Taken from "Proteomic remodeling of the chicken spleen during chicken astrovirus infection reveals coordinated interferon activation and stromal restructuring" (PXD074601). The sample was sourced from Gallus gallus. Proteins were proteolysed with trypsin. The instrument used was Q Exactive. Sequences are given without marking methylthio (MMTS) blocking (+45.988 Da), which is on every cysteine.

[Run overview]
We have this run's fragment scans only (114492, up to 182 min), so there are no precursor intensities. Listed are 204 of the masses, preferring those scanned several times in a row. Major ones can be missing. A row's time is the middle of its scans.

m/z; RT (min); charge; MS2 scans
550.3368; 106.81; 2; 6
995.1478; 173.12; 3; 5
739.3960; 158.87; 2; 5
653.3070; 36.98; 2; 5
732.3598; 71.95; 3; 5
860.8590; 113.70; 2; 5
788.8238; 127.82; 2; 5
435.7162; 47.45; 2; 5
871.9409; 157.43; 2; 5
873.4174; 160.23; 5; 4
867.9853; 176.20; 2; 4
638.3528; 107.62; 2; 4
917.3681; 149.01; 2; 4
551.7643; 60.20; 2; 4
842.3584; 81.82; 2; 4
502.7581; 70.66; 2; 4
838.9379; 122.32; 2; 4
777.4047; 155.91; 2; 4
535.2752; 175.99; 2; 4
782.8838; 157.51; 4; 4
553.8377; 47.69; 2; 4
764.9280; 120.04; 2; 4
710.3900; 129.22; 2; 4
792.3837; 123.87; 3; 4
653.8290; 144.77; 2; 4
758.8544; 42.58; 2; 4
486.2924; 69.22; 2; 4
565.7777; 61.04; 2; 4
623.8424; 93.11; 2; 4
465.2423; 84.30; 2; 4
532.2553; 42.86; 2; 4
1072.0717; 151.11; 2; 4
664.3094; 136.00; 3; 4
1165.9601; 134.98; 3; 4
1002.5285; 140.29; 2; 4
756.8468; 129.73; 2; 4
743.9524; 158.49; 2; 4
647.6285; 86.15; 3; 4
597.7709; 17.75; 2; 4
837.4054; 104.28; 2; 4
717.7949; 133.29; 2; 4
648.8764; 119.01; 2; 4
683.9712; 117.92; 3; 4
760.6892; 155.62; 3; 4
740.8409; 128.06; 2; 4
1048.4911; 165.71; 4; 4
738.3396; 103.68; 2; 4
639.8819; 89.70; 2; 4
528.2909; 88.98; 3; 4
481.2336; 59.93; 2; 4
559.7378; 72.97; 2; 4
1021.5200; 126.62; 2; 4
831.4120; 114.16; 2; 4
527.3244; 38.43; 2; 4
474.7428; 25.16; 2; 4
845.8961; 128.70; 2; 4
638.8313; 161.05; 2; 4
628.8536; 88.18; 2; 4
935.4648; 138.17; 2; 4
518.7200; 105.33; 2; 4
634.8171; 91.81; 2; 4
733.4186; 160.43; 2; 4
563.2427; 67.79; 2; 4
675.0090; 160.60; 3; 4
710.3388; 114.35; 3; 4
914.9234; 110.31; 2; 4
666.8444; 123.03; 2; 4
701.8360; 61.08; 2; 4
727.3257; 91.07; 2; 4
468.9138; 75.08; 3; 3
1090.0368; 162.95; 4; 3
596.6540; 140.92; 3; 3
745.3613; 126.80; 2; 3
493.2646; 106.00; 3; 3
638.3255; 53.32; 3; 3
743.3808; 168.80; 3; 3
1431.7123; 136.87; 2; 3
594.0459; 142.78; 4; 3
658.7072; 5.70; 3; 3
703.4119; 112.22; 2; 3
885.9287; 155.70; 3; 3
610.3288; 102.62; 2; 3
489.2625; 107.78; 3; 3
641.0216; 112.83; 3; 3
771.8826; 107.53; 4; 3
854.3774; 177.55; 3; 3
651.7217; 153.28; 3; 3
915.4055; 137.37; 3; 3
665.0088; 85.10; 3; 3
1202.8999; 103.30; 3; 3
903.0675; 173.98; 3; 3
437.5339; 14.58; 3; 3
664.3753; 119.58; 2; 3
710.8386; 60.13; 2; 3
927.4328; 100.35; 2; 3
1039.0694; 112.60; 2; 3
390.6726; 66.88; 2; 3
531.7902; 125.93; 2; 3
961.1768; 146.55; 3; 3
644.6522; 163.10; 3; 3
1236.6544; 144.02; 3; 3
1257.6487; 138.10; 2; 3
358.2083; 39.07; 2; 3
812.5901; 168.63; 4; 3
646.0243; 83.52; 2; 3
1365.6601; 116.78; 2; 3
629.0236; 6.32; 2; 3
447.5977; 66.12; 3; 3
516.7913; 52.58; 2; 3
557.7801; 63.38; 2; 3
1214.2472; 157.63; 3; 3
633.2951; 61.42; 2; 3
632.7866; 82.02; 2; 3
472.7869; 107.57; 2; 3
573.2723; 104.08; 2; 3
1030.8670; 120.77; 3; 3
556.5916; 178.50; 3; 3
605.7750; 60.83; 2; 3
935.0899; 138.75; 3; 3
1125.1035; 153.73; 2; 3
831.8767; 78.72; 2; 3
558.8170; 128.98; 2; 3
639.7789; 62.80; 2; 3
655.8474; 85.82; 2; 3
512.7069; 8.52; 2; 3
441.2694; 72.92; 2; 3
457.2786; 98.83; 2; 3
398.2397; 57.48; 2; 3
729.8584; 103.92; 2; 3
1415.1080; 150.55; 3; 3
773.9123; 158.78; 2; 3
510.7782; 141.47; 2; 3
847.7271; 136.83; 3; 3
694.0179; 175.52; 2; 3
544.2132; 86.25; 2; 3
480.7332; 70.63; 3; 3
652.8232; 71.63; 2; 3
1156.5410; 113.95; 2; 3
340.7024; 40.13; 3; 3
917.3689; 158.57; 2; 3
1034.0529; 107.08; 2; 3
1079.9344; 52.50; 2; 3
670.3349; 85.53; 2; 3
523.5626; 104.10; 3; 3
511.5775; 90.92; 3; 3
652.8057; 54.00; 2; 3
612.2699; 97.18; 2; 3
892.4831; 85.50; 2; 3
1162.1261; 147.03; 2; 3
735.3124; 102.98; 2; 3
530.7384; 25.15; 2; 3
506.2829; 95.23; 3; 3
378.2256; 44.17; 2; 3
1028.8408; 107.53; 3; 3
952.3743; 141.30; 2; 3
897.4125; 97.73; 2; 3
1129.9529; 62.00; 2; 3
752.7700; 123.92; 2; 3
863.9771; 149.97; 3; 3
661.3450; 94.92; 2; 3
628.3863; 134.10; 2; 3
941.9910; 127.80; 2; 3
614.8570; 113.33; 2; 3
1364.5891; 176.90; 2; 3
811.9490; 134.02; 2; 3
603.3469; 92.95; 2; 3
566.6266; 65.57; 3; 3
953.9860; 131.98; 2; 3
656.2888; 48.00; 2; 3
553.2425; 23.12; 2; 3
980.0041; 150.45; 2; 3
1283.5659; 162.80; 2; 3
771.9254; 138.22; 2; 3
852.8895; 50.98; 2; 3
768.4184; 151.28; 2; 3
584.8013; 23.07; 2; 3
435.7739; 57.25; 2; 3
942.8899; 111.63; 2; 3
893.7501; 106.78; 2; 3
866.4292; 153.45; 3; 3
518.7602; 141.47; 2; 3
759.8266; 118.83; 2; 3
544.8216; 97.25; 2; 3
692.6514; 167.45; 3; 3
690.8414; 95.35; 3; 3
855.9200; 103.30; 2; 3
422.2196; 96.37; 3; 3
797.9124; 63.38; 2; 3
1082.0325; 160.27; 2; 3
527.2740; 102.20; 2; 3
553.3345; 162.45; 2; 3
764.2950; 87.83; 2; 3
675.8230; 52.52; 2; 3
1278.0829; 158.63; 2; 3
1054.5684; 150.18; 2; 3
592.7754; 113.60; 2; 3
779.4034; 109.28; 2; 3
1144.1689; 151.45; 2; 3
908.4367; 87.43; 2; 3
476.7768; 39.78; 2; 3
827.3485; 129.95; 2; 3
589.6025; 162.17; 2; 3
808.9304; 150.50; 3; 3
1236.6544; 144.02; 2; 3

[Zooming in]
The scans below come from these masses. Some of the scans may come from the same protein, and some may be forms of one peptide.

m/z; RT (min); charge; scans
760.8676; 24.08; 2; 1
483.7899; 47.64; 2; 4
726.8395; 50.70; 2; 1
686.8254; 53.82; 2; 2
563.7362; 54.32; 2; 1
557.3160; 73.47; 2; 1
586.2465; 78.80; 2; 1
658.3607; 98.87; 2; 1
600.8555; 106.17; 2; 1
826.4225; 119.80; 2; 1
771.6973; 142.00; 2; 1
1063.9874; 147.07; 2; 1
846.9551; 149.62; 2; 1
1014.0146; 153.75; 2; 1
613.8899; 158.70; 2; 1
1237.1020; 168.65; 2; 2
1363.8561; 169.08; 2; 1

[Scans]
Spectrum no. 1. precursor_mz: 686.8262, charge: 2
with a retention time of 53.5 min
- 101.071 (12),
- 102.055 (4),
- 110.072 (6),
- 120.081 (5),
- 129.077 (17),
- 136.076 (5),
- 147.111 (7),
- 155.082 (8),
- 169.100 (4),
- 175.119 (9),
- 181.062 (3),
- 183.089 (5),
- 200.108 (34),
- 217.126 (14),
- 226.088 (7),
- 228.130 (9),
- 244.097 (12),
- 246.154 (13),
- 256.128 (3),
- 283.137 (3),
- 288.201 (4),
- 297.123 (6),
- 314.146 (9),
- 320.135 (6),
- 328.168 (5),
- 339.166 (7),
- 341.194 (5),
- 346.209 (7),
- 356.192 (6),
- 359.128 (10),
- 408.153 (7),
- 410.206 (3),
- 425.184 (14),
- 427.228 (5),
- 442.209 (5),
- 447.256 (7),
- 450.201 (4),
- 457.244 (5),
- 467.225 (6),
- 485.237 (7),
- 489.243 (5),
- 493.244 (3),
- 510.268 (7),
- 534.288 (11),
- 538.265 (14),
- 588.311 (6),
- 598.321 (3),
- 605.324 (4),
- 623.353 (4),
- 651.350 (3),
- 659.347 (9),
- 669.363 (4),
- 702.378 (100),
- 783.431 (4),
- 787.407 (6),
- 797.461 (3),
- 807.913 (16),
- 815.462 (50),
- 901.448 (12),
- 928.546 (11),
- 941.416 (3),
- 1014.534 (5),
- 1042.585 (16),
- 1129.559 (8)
Proposed peptide: NEDLNQAVQDAR
Match probability: 0.90
Other candidates: nothing close
What each peak is: 101.071 is imm(Q) | 102.055 is imm(E) | 175.119 is y1 | 246.154 is y2 | 489.243 is y4 | 588.311 is y5 | 659.347 is y6 | 787.407 is y7 | 901.448 is y8 | 1014.534 is y9 | 1129.559 is y10
Probable co-eluting peptide: GAAQNIIPASTGAAK (2+, m/z 685.37): 346.209 is y4 | 447.256 is y5 | 534.288 is y6 | 605.324 is y7 | 702.378 is y8 | 815.462 is y9 | 928.546 is y10 | 1042.585 is y11

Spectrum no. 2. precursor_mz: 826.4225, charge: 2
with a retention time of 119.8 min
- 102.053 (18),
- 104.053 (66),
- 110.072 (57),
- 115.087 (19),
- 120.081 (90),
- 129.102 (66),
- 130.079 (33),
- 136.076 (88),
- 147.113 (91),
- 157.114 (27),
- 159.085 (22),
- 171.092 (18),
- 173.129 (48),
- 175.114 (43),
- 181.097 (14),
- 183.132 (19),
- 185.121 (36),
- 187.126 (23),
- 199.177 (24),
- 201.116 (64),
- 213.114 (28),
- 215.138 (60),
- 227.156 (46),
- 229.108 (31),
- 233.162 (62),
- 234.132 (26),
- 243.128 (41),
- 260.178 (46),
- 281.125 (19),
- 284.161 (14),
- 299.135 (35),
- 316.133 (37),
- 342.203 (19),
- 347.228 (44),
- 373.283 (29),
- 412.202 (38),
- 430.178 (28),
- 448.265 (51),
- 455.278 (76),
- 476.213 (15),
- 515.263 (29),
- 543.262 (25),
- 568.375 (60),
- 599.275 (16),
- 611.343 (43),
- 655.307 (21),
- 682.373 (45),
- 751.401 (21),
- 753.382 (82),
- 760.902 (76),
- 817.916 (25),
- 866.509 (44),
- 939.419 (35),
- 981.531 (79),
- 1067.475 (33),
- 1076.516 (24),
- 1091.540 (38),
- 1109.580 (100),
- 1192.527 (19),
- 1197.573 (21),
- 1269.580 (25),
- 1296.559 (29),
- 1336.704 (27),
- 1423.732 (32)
Proposed peptide: MPSNLQDLAAYTSLK
Match probability: 0.99
Other candidates: nothing close
What each peak is: 104.053 is imm(M) | 129.102 is y1-H2O | 136.076 is imm(Y) | 147.113 is y1 | 281.125 is int(PSN-H2O) | 299.135 is int(PSN) | 316.133 is b3 | 347.228 is y3 | 430.178 is b4 | 515.263 is a5 | 543.262 is b5 | 611.343 is y5 | 655.307 is int(PSNLQD) | 682.373 is y6 | 760.902 is y14++ | 817.916 is prec-NH3++ | 866.509 is y8 | 981.531 is y9 | 1109.580 is y10 | 1336.704 is y12 | 1423.732 is y13

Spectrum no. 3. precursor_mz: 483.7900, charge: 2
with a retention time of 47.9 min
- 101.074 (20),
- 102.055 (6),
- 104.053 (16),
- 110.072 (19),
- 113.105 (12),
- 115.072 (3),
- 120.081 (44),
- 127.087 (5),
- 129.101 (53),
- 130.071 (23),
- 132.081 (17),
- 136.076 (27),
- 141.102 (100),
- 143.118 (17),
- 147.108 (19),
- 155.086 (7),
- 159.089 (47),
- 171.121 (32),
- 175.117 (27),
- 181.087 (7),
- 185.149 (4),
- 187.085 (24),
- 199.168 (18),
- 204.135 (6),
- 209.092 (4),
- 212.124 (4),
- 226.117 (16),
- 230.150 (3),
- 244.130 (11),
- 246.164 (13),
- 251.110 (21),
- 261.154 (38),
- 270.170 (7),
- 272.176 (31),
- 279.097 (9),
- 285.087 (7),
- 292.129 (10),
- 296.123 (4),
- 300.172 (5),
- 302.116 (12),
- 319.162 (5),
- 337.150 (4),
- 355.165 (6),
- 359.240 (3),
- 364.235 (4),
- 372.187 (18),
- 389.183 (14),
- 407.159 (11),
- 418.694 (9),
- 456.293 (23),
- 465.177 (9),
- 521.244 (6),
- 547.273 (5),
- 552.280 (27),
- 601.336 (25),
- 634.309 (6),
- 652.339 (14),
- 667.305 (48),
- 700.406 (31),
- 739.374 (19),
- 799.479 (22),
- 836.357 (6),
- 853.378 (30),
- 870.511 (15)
Proposed peptide: unidentified

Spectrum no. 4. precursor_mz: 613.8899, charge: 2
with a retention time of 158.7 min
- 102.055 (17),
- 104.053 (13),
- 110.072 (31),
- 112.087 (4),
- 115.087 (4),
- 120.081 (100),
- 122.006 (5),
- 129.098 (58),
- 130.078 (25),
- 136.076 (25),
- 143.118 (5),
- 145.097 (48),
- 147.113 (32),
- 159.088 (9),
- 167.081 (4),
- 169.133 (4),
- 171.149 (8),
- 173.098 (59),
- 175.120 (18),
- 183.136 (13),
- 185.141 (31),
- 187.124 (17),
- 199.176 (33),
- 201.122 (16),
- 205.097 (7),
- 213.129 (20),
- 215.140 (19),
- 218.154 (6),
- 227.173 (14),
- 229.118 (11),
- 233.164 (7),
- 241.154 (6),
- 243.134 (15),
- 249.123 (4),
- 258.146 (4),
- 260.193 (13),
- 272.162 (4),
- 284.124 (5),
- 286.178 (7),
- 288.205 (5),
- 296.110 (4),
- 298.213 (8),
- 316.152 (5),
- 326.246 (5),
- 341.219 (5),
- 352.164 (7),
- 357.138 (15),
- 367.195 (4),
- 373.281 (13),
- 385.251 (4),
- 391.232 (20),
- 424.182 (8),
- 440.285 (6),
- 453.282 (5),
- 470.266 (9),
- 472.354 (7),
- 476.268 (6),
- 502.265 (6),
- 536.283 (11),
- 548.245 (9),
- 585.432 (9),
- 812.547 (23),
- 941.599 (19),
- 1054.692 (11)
Proposed peptide: TALENLIVLLK
Match probability: 0.99
Other candidates: nothing close
What each peak is: 102.055 is imm(E) | 145.097 is a2 | 147.113 is y1 | 260.193 is y2 | 286.178 is b3 | 373.281 is y3 | 472.354 is y4 | 585.432 is y5 | 812.547 is y7 | 941.599 is y8 | 1054.692 is y9

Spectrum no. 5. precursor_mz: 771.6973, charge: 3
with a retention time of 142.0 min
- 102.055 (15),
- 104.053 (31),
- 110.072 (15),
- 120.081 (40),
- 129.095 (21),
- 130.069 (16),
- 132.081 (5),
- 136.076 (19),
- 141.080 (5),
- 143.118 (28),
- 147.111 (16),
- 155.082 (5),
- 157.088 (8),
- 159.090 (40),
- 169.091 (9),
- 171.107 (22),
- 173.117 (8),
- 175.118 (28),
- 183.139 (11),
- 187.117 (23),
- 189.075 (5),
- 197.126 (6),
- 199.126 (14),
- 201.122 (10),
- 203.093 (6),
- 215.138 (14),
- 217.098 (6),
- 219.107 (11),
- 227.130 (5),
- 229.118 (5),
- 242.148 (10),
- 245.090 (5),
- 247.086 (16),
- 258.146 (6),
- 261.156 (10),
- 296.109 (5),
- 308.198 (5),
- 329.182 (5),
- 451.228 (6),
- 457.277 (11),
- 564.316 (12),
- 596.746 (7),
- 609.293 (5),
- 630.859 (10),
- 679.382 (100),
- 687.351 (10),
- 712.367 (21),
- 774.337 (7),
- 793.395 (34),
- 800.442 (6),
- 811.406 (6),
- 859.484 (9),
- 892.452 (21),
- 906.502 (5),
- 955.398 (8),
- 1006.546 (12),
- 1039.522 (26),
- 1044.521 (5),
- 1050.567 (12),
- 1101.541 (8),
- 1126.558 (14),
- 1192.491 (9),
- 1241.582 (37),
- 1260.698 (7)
Proposed peptide: GHSEVVAILQSPGDWMCPVNK
Match probability: 0.90
Other candidates: nothing close
What each peak is: 102.055 is imm(E) | 104.053 is imm(M) | 110.072 is imm(H) | 147.111 is y1 | 159.090 is imm(W) | 261.156 is y2 | 457.277 is y4 | 596.746 is y10++ | 609.293 is b6 | 687.351 is b14-NH3++ | 906.502 is b9 | 1192.491 is y10

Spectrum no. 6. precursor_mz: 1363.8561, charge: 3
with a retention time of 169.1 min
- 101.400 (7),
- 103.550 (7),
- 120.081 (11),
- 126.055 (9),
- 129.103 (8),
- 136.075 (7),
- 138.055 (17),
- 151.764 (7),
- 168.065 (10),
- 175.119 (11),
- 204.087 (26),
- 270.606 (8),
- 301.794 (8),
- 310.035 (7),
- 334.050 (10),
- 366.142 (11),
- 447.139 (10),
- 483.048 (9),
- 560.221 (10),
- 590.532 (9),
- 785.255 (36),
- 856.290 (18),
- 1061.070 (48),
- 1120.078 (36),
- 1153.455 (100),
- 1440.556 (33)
Proposed peptide: CDSCVPGAYGFPHCEVGSCNPAGLVTADPSLAPGSCACR as its M+2 isotope
Match probability: 0.60
Other candidates: nothing close
What each peak is: 120.081 is imm(F) | 136.075 is imm(Y) | 175.119 is y1 | 334.050 is b3-H2O | 483.048 is b4-H2O | 785.255 is y7 | 856.290 is y8 | 1153.455 is y11 | 1440.556 is y14

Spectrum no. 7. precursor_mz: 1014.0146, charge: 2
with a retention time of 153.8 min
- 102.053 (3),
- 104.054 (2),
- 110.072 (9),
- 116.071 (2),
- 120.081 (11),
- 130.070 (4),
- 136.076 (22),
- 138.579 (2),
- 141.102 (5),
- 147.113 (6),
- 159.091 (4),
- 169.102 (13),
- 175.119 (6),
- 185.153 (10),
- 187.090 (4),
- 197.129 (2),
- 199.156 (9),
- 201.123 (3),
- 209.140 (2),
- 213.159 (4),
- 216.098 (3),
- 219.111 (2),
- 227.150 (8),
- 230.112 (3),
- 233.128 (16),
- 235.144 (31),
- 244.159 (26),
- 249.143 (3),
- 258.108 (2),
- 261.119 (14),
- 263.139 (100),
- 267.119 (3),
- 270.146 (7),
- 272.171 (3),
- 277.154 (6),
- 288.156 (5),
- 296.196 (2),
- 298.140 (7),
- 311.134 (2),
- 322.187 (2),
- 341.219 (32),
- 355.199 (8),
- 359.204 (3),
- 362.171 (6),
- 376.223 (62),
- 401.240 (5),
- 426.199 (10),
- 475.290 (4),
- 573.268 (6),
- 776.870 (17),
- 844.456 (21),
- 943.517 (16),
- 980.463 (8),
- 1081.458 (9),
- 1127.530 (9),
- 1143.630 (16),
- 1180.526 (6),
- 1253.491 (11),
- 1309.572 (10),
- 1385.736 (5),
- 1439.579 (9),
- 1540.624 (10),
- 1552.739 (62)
Proposed peptide: VYLVPAEQFTMEFVEPK
Match probability: 0.85
Other candidates: nothing close
What each peak is: 104.054 is imm(M) | 120.081 is imm(F) | 136.076 is imm(Y) | 147.113 is y1 | 197.129 is int(VP) | 213.159 is int(LV) | 230.112 is int(EQ-CO) | 235.144 is a2 | 258.108 is int(EQ) | 263.139 is b2 | 277.154 is int(YL) | 298.140 is int(PAE) | 355.199 is y3-H2O | 376.223 is b3 | 426.199 is int(PAEQ) | 475.290 is b4 | 573.268 is int(PAEQF) | 776.870 is y13++ | 980.463 is y8 | 1127.530 is y9 | 1552.739 is y13

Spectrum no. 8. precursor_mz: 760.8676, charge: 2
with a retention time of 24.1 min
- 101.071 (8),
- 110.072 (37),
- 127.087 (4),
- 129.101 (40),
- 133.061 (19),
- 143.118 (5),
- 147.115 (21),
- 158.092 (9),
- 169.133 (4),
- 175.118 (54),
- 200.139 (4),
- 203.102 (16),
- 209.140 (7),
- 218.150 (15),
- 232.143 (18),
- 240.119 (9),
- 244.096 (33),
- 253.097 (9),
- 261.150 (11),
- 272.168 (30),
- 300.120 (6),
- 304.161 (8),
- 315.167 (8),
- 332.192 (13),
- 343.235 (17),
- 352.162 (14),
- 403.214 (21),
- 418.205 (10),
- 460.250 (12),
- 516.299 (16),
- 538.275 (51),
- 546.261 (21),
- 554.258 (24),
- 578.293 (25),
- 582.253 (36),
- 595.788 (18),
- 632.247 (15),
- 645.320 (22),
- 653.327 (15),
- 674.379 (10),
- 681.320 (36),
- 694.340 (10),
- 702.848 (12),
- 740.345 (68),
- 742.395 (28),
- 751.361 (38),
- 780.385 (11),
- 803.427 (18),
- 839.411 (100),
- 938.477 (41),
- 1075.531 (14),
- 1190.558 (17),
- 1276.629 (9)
Proposed peptide: DQEDTKETIQNAK as its M+1 isotope
Match probability: 0.99
Other candidates: nothing close
What each peak is: 101.071 is imm(Q) | 129.101 is y1-H2O | 147.115 is y1 | 200.139 is y2-H2O | 218.150 is y2 | 244.096 is b2 | 315.167 is y3-NH3 | 332.192 is y3 | 460.250 is y4 | 674.379 is y6 | 694.340 is y12-NH3++ | 702.848 is y12++ | 751.361 is prec-H2O++ | 803.427 is y7 | 1276.629 is y11

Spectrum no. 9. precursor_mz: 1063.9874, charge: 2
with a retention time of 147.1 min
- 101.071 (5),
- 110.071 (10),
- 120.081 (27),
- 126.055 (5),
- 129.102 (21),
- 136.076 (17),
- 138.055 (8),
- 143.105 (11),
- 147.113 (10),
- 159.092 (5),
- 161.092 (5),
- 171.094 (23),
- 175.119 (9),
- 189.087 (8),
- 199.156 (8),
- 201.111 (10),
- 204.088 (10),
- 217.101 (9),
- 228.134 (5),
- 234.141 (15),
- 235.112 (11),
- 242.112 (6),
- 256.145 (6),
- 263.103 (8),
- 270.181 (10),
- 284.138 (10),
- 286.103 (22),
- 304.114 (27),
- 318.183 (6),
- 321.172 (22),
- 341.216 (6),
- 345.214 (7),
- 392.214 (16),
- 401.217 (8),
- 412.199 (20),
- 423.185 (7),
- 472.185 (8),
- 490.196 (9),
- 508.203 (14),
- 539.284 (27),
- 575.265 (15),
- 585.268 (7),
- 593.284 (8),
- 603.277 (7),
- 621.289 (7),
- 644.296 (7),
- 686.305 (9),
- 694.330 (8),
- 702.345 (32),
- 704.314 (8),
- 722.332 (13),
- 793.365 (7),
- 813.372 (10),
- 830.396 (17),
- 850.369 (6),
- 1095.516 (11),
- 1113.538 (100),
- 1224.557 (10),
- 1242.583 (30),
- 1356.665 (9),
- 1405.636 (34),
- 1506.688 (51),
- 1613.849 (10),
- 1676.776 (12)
Proposed peptide: STDFGLTYEPWQYFASSK
Match probability: 0.99
Other candidates: nothing close
What each peak is: 101.071 is imm(Q) | 120.081 is imm(F) | 129.102 is y1-H2O | 136.076 is imm(Y) | 147.113 is y1 | 159.092 is imm(W) | 161.092 is a2 | 189.087 is b2 | 234.141 is y2 | 256.145 is int(PW-CO) | 263.103 is int(DF) | 284.138 is int(PW) | 286.103 is b3-H2O | 304.114 is b3 | 318.183 is int(FGL) | 321.172 is y3 | 392.214 is y4 | 412.199 is int(PWQ) | 490.196 is b5-H2O | 508.203 is b5 | 539.284 is y5 | 575.265 is int(PWQY) | 603.277 is b6-H2O | 621.289 is b6 | 694.330 is y11-H2O++ | 702.345 is y6 | 704.314 is b7-H2O | 722.332 is b7 | 793.365 is int(PWQYFA) | 813.372 is y7-NH3 | 830.396 is y7 | 1095.516 is y9-H2O | 1113.538 is y9 | 1224.557 is y10-H2O | 1242.583 is y10 | 1405.636 is y11 | 1506.688 is y12 | 1676.776 is y14

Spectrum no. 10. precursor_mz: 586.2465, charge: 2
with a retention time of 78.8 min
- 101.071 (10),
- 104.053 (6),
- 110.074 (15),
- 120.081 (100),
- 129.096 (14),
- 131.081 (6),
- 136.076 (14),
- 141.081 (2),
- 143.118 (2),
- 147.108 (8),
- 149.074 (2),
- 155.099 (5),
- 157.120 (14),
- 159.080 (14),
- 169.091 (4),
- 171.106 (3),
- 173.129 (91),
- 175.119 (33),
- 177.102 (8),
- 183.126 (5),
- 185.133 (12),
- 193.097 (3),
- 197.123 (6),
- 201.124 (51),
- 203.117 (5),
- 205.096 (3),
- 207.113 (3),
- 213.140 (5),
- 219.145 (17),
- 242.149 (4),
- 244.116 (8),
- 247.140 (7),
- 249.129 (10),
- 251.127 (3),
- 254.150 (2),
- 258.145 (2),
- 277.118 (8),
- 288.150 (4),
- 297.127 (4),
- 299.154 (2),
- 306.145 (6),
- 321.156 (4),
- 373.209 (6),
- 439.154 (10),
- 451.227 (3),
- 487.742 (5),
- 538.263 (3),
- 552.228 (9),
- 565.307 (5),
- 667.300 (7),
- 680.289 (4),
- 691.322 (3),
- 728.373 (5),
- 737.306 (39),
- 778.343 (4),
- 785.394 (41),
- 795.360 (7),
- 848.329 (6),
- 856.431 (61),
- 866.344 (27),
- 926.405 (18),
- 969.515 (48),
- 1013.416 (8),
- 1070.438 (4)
Proposed peptide: TGFEGQLCDR
Match probability: 0.99
Other candidates: nothing close
What each peak is: 101.071 is imm(Q) | 120.081 is imm(F) | 131.081 is a2 | 175.119 is y1 | 306.145 is b3 | 552.228 is y4 | 680.289 is y5 | 737.306 is y6 | 848.329 is y7-H2O | 866.344 is y7 | 1013.416 is y8 | 1070.438 is y9
Probable co-eluting peptide: FVMQEEFSR (2+, m/z 586.77): 538.263 is y4 | 667.300 is y5 | 795.360 is y6 | 926.405 is y7

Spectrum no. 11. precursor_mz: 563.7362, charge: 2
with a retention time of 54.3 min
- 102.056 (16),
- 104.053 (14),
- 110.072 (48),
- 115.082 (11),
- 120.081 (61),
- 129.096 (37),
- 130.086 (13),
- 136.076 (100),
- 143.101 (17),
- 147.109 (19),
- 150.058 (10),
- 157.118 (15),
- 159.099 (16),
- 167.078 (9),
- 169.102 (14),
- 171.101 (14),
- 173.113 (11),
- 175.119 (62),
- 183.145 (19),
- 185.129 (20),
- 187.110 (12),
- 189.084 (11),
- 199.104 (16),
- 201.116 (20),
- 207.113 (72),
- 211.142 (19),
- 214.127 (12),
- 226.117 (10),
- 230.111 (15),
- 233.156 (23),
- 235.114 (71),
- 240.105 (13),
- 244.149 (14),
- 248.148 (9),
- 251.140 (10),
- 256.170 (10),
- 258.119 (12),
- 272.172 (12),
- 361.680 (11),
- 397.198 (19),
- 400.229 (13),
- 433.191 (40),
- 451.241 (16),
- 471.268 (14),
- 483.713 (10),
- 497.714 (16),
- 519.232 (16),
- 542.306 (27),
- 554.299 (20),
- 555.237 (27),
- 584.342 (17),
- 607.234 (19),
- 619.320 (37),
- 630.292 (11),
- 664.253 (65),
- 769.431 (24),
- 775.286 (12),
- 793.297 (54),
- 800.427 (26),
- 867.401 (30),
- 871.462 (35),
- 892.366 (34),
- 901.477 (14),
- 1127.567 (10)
Proposed peptide: AYVEGPACDR
Match probability: 0.99
Other candidates: nothing close
What each peak is: 102.056 is imm(E) | 136.076 is imm(Y) | 175.119 is y1 | 207.113 is a2 | 226.117 is int(GPA) | 607.234 is y5 | 664.253 is y6 | 775.286 is y7-H2O | 793.297 is y7 | 892.366 is y8

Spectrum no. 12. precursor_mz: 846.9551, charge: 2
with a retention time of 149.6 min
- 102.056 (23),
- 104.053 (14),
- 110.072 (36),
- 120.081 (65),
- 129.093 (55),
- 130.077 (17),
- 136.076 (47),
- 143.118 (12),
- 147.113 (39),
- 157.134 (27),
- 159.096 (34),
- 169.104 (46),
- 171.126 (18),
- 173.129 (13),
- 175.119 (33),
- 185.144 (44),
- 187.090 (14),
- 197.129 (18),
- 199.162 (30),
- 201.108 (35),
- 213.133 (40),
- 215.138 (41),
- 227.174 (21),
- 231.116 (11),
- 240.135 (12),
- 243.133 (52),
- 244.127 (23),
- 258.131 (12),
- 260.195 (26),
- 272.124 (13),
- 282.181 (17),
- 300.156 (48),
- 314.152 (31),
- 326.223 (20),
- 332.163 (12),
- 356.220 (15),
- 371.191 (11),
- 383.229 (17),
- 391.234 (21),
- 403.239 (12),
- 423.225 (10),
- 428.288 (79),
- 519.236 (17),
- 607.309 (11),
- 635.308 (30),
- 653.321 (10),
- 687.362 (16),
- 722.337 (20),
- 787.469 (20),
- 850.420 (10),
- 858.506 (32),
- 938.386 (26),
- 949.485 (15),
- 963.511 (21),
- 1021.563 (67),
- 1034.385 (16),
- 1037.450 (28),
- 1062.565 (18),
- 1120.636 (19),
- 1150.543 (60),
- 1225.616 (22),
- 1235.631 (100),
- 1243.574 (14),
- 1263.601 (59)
Proposed peptide: AIDASNVYASIIEAVR as its M+1 isotope
Match probability: 0.90
Other candidates: nothing close
What each peak is: 102.056 is imm(E) | 136.076 is imm(Y) | 157.134 is a2 | 175.119 is y1 | 300.156 is b3 | 371.191 is b4 | 653.321 is b7-H2O | 787.469 is y7 | 858.506 is y8 | 1021.563 is y9 | 1120.636 is y10

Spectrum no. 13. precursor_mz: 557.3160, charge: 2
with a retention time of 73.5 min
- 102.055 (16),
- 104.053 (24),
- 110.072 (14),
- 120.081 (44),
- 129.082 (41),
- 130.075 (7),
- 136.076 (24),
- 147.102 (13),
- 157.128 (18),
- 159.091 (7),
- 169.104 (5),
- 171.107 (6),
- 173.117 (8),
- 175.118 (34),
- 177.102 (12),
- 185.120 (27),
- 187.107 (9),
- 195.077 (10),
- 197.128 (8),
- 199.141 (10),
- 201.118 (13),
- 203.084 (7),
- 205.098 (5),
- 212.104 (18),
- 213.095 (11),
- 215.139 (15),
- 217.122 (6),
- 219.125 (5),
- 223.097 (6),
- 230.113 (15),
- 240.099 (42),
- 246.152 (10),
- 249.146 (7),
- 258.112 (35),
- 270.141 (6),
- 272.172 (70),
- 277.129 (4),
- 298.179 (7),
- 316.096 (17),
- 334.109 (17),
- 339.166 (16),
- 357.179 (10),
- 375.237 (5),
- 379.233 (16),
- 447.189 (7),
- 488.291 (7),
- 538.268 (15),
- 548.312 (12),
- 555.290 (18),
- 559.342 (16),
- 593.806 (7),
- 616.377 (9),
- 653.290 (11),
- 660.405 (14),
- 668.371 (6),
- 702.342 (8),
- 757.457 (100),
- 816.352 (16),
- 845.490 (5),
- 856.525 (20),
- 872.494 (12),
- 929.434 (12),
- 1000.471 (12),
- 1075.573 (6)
Proposed peptide: QEVPTALSLR
Match probability: 0.99
Other candidates: nothing close
What each peak is: 102.055 is imm(E) | 175.118 is y1 | 230.113 is a2 | 240.099 is b2-H2O | 258.112 is b2 | 298.179 is int(VPT) | 339.166 is b3-H2O | 357.179 is b3 | 375.237 is y3 | 379.233 is y7++ | 548.312 is prec-H2O++ | 660.405 is y6 | 757.457 is y7 | 856.525 is y8

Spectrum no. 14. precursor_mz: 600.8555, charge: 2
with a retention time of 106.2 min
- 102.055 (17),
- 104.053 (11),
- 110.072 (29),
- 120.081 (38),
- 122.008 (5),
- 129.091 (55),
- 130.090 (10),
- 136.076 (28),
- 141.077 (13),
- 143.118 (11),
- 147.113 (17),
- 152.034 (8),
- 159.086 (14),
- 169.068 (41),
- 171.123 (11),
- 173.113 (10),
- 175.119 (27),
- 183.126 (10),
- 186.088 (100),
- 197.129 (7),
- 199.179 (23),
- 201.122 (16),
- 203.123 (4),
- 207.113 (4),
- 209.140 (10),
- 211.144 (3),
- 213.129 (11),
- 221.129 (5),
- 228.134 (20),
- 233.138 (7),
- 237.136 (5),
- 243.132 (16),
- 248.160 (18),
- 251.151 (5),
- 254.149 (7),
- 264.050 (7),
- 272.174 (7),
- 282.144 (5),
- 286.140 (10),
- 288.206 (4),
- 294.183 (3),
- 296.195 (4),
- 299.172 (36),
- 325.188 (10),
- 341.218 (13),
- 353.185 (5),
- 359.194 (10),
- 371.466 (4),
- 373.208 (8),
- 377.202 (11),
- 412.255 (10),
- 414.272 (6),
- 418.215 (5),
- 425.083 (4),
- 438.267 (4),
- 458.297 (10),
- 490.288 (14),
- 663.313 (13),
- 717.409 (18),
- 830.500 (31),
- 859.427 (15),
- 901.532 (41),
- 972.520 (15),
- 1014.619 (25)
Proposed peptide: GQLALNLLETK as its M+1 isotope
Match probability: 0.99
Other candidates: nothing close
What each peak is: 102.055 is imm(E) | 147.113 is y1 | 186.088 is b2 | 248.160 is y2 | 282.144 is b3-NH3 | 299.172 is b3 | 341.218 is int(LNL) | 353.185 is b4-NH3 | 359.194 is y3-H2O | 377.202 is y3 | 412.255 is int(LALN) | 490.288 is y4 | 717.409 is y6 | 830.500 is y7 | 901.532 is y8 | 1014.619 is y9

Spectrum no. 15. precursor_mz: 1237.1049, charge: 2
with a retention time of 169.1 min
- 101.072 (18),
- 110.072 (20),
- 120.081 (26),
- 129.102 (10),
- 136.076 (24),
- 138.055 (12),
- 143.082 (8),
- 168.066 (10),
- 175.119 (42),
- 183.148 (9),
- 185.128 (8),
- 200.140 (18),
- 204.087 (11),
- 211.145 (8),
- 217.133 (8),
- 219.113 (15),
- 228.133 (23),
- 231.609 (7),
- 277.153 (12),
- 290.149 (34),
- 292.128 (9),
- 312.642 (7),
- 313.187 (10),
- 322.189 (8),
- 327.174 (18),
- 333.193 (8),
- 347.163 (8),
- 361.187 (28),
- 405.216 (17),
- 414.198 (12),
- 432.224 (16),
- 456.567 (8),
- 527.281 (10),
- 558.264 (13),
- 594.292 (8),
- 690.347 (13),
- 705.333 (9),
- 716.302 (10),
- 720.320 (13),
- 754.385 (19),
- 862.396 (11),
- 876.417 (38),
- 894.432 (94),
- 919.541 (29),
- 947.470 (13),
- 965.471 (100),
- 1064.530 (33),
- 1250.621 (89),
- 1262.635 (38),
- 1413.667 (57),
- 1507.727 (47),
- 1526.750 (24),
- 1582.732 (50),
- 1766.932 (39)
Proposed peptide: NLLDAYQELYWVAPSSYLGDR
Match probability: 0.99
Other candidates: nothing close
What each peak is: 101.072 is imm(Q) | 136.076 is imm(Y) | 175.119 is y1 | 200.140 is a2 | 228.133 is b2 | 277.153 is int(LY) | 290.149 is y2 | 292.128 is int(YQ) | 347.163 is y3 | 527.281 is b5 | 690.347 is b6 | 876.417 is y8-H2O | 894.432 is y8 | 947.470 is y9-H2O | 965.471 is y9 | 1064.530 is y10 | 1250.621 is y11 | 1413.667 is y12 | 1526.750 is y13

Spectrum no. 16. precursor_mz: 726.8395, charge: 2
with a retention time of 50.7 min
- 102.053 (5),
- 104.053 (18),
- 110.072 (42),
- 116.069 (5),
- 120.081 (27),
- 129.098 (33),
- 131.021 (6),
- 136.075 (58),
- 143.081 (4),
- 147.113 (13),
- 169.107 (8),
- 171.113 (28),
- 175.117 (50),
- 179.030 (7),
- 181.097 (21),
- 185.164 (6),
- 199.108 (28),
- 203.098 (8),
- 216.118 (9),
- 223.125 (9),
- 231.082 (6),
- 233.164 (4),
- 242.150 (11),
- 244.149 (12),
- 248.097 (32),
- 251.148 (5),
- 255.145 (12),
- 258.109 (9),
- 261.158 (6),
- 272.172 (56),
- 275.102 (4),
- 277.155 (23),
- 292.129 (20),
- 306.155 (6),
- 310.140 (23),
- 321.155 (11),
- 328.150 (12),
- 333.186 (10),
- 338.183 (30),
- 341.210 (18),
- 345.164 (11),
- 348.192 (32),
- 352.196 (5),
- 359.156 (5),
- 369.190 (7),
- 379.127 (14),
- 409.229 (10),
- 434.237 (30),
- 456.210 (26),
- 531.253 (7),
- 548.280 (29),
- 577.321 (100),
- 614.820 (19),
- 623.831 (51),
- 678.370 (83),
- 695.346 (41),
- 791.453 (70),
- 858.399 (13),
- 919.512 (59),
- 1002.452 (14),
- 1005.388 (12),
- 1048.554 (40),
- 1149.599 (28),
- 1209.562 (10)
Proposed peptide: GCPTEQLTPAHPR
Match probability: 0.99
Other candidates: nothing close
What each peak is: 110.072 is imm(H) | 171.113 is int(PT-CO) | 175.117 is y1 | 179.030 is a2 | 181.097 is int(PT-H2O) | 199.108 is int(PT) | 242.150 is int(QL) | 255.145 is y2-NH3 | 258.109 is int(EQ) | 272.172 is y2 | 306.155 is int(PAH) | 310.140 is int(PTE-H2O) | 328.150 is int(PTE) | 359.156 is int(TEQ) | 409.229 is y3 | 456.210 is int(PTEQ) | 577.321 is y5 | 614.820 is y11-H2O++ | 623.831 is y11++ | 678.370 is y6 | 791.453 is y7 | 919.512 is y8 | 1048.554 is y9 | 1149.599 is y10

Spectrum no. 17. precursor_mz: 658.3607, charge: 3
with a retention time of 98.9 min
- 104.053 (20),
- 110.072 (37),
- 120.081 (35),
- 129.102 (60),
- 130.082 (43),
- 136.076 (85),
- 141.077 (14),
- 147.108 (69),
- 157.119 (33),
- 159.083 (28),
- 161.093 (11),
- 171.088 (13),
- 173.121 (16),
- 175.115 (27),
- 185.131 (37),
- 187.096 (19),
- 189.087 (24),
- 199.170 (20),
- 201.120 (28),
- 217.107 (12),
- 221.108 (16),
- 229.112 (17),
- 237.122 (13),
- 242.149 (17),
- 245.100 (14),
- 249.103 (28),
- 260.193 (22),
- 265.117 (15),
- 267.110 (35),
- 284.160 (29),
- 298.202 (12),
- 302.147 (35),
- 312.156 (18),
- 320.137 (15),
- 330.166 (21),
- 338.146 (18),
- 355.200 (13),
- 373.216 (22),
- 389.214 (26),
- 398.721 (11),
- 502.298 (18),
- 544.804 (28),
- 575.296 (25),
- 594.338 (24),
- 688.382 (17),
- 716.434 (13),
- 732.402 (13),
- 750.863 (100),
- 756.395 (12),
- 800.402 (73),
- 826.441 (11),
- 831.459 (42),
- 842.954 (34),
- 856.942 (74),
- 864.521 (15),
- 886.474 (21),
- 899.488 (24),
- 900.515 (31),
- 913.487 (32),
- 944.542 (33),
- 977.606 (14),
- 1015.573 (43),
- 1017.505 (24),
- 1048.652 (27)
Proposed peptide: RGDVFIPMESRPDVILK as its M+1 isotope
Match probability: 0.70
Other candidates: nothing close
What each peak is: 104.053 is imm(M) | 120.081 is imm(F) | 129.102 is y1-H2O | 260.193 is y2 | 312.156 is int(PDV) | 575.296 is b5 | 594.338 is y10++ | 688.382 is b6 | 750.863 is b13++ | 800.402 is b14++ | 856.942 is b15++ | 899.488 is y16-H2O++ | 913.487 is b16++

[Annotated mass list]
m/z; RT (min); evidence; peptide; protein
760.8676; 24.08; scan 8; DQEDTKETIQNAK as its M+1 isotope; LAMA5
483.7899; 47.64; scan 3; unlabelled; -
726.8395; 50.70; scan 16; GCPTEQLTPAHPR; LAMA5
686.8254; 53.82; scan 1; NEDLNQAVQDAR; LAMA5
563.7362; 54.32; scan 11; AYVEGPACDR; LAMA5
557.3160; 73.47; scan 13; QEVPTALSLR; LAMA5
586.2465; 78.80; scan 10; TGFEGQLCDR; LAMA5
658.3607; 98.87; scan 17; RGDVFIPMESRPDVILK as its M+1 isotope (uncertain); LAMA5, if the peptide is right
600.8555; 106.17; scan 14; GQLALNLLETK as its M+1 isotope; LAMA5
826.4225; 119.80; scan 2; MPSNLQDLAAYTSLK; LAMA5
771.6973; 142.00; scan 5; GHSEVVAILQSPGDWMCPVNK; HECTD1
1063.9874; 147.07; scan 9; STDFGLTYEPWQYFASSK; LAMA5
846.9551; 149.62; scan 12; AIDASNVYASIIEAVR as its M+1 isotope; LAMA5
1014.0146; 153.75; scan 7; VYLVPAEQFTMEFVEPK; LAMA5
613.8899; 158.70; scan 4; TALENLIVLLK; HECTD1
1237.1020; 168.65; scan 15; NLLDAYQELYWVAPSSYLGDR; LAMA5
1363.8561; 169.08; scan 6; CDSCVPGAYGFPHCEVGSCNPAGLVTADPSLAPGSCACR as its M+2 isotope (uncertain); LAMA5, if the peptide is right

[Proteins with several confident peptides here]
- Scans 1, 2, 7, 8, 9, 10, 11, 12, 13, 14, 15 and 16: 12 peptides of Laminin subunit alpha-5 (LAMA5, A0A8V0ZTP1). These scans cover residues 172-189, 562-571, 744-753, 1070-1082, 1183-1199, 1657-1666, 1676-1696, 2509-2524, 2613-2625, 2661-2672, 2739-2753 and 3172-3182 of its 3689 residues. Scans 6 and 17 may belong here too.
- Scans 4 and 5: 2 peptides of E3 ubiquitin-protein ligase (HECTD1, A0A8V0XV28). These scans cover residues 471-491 and 906-916 of its 2585 residues.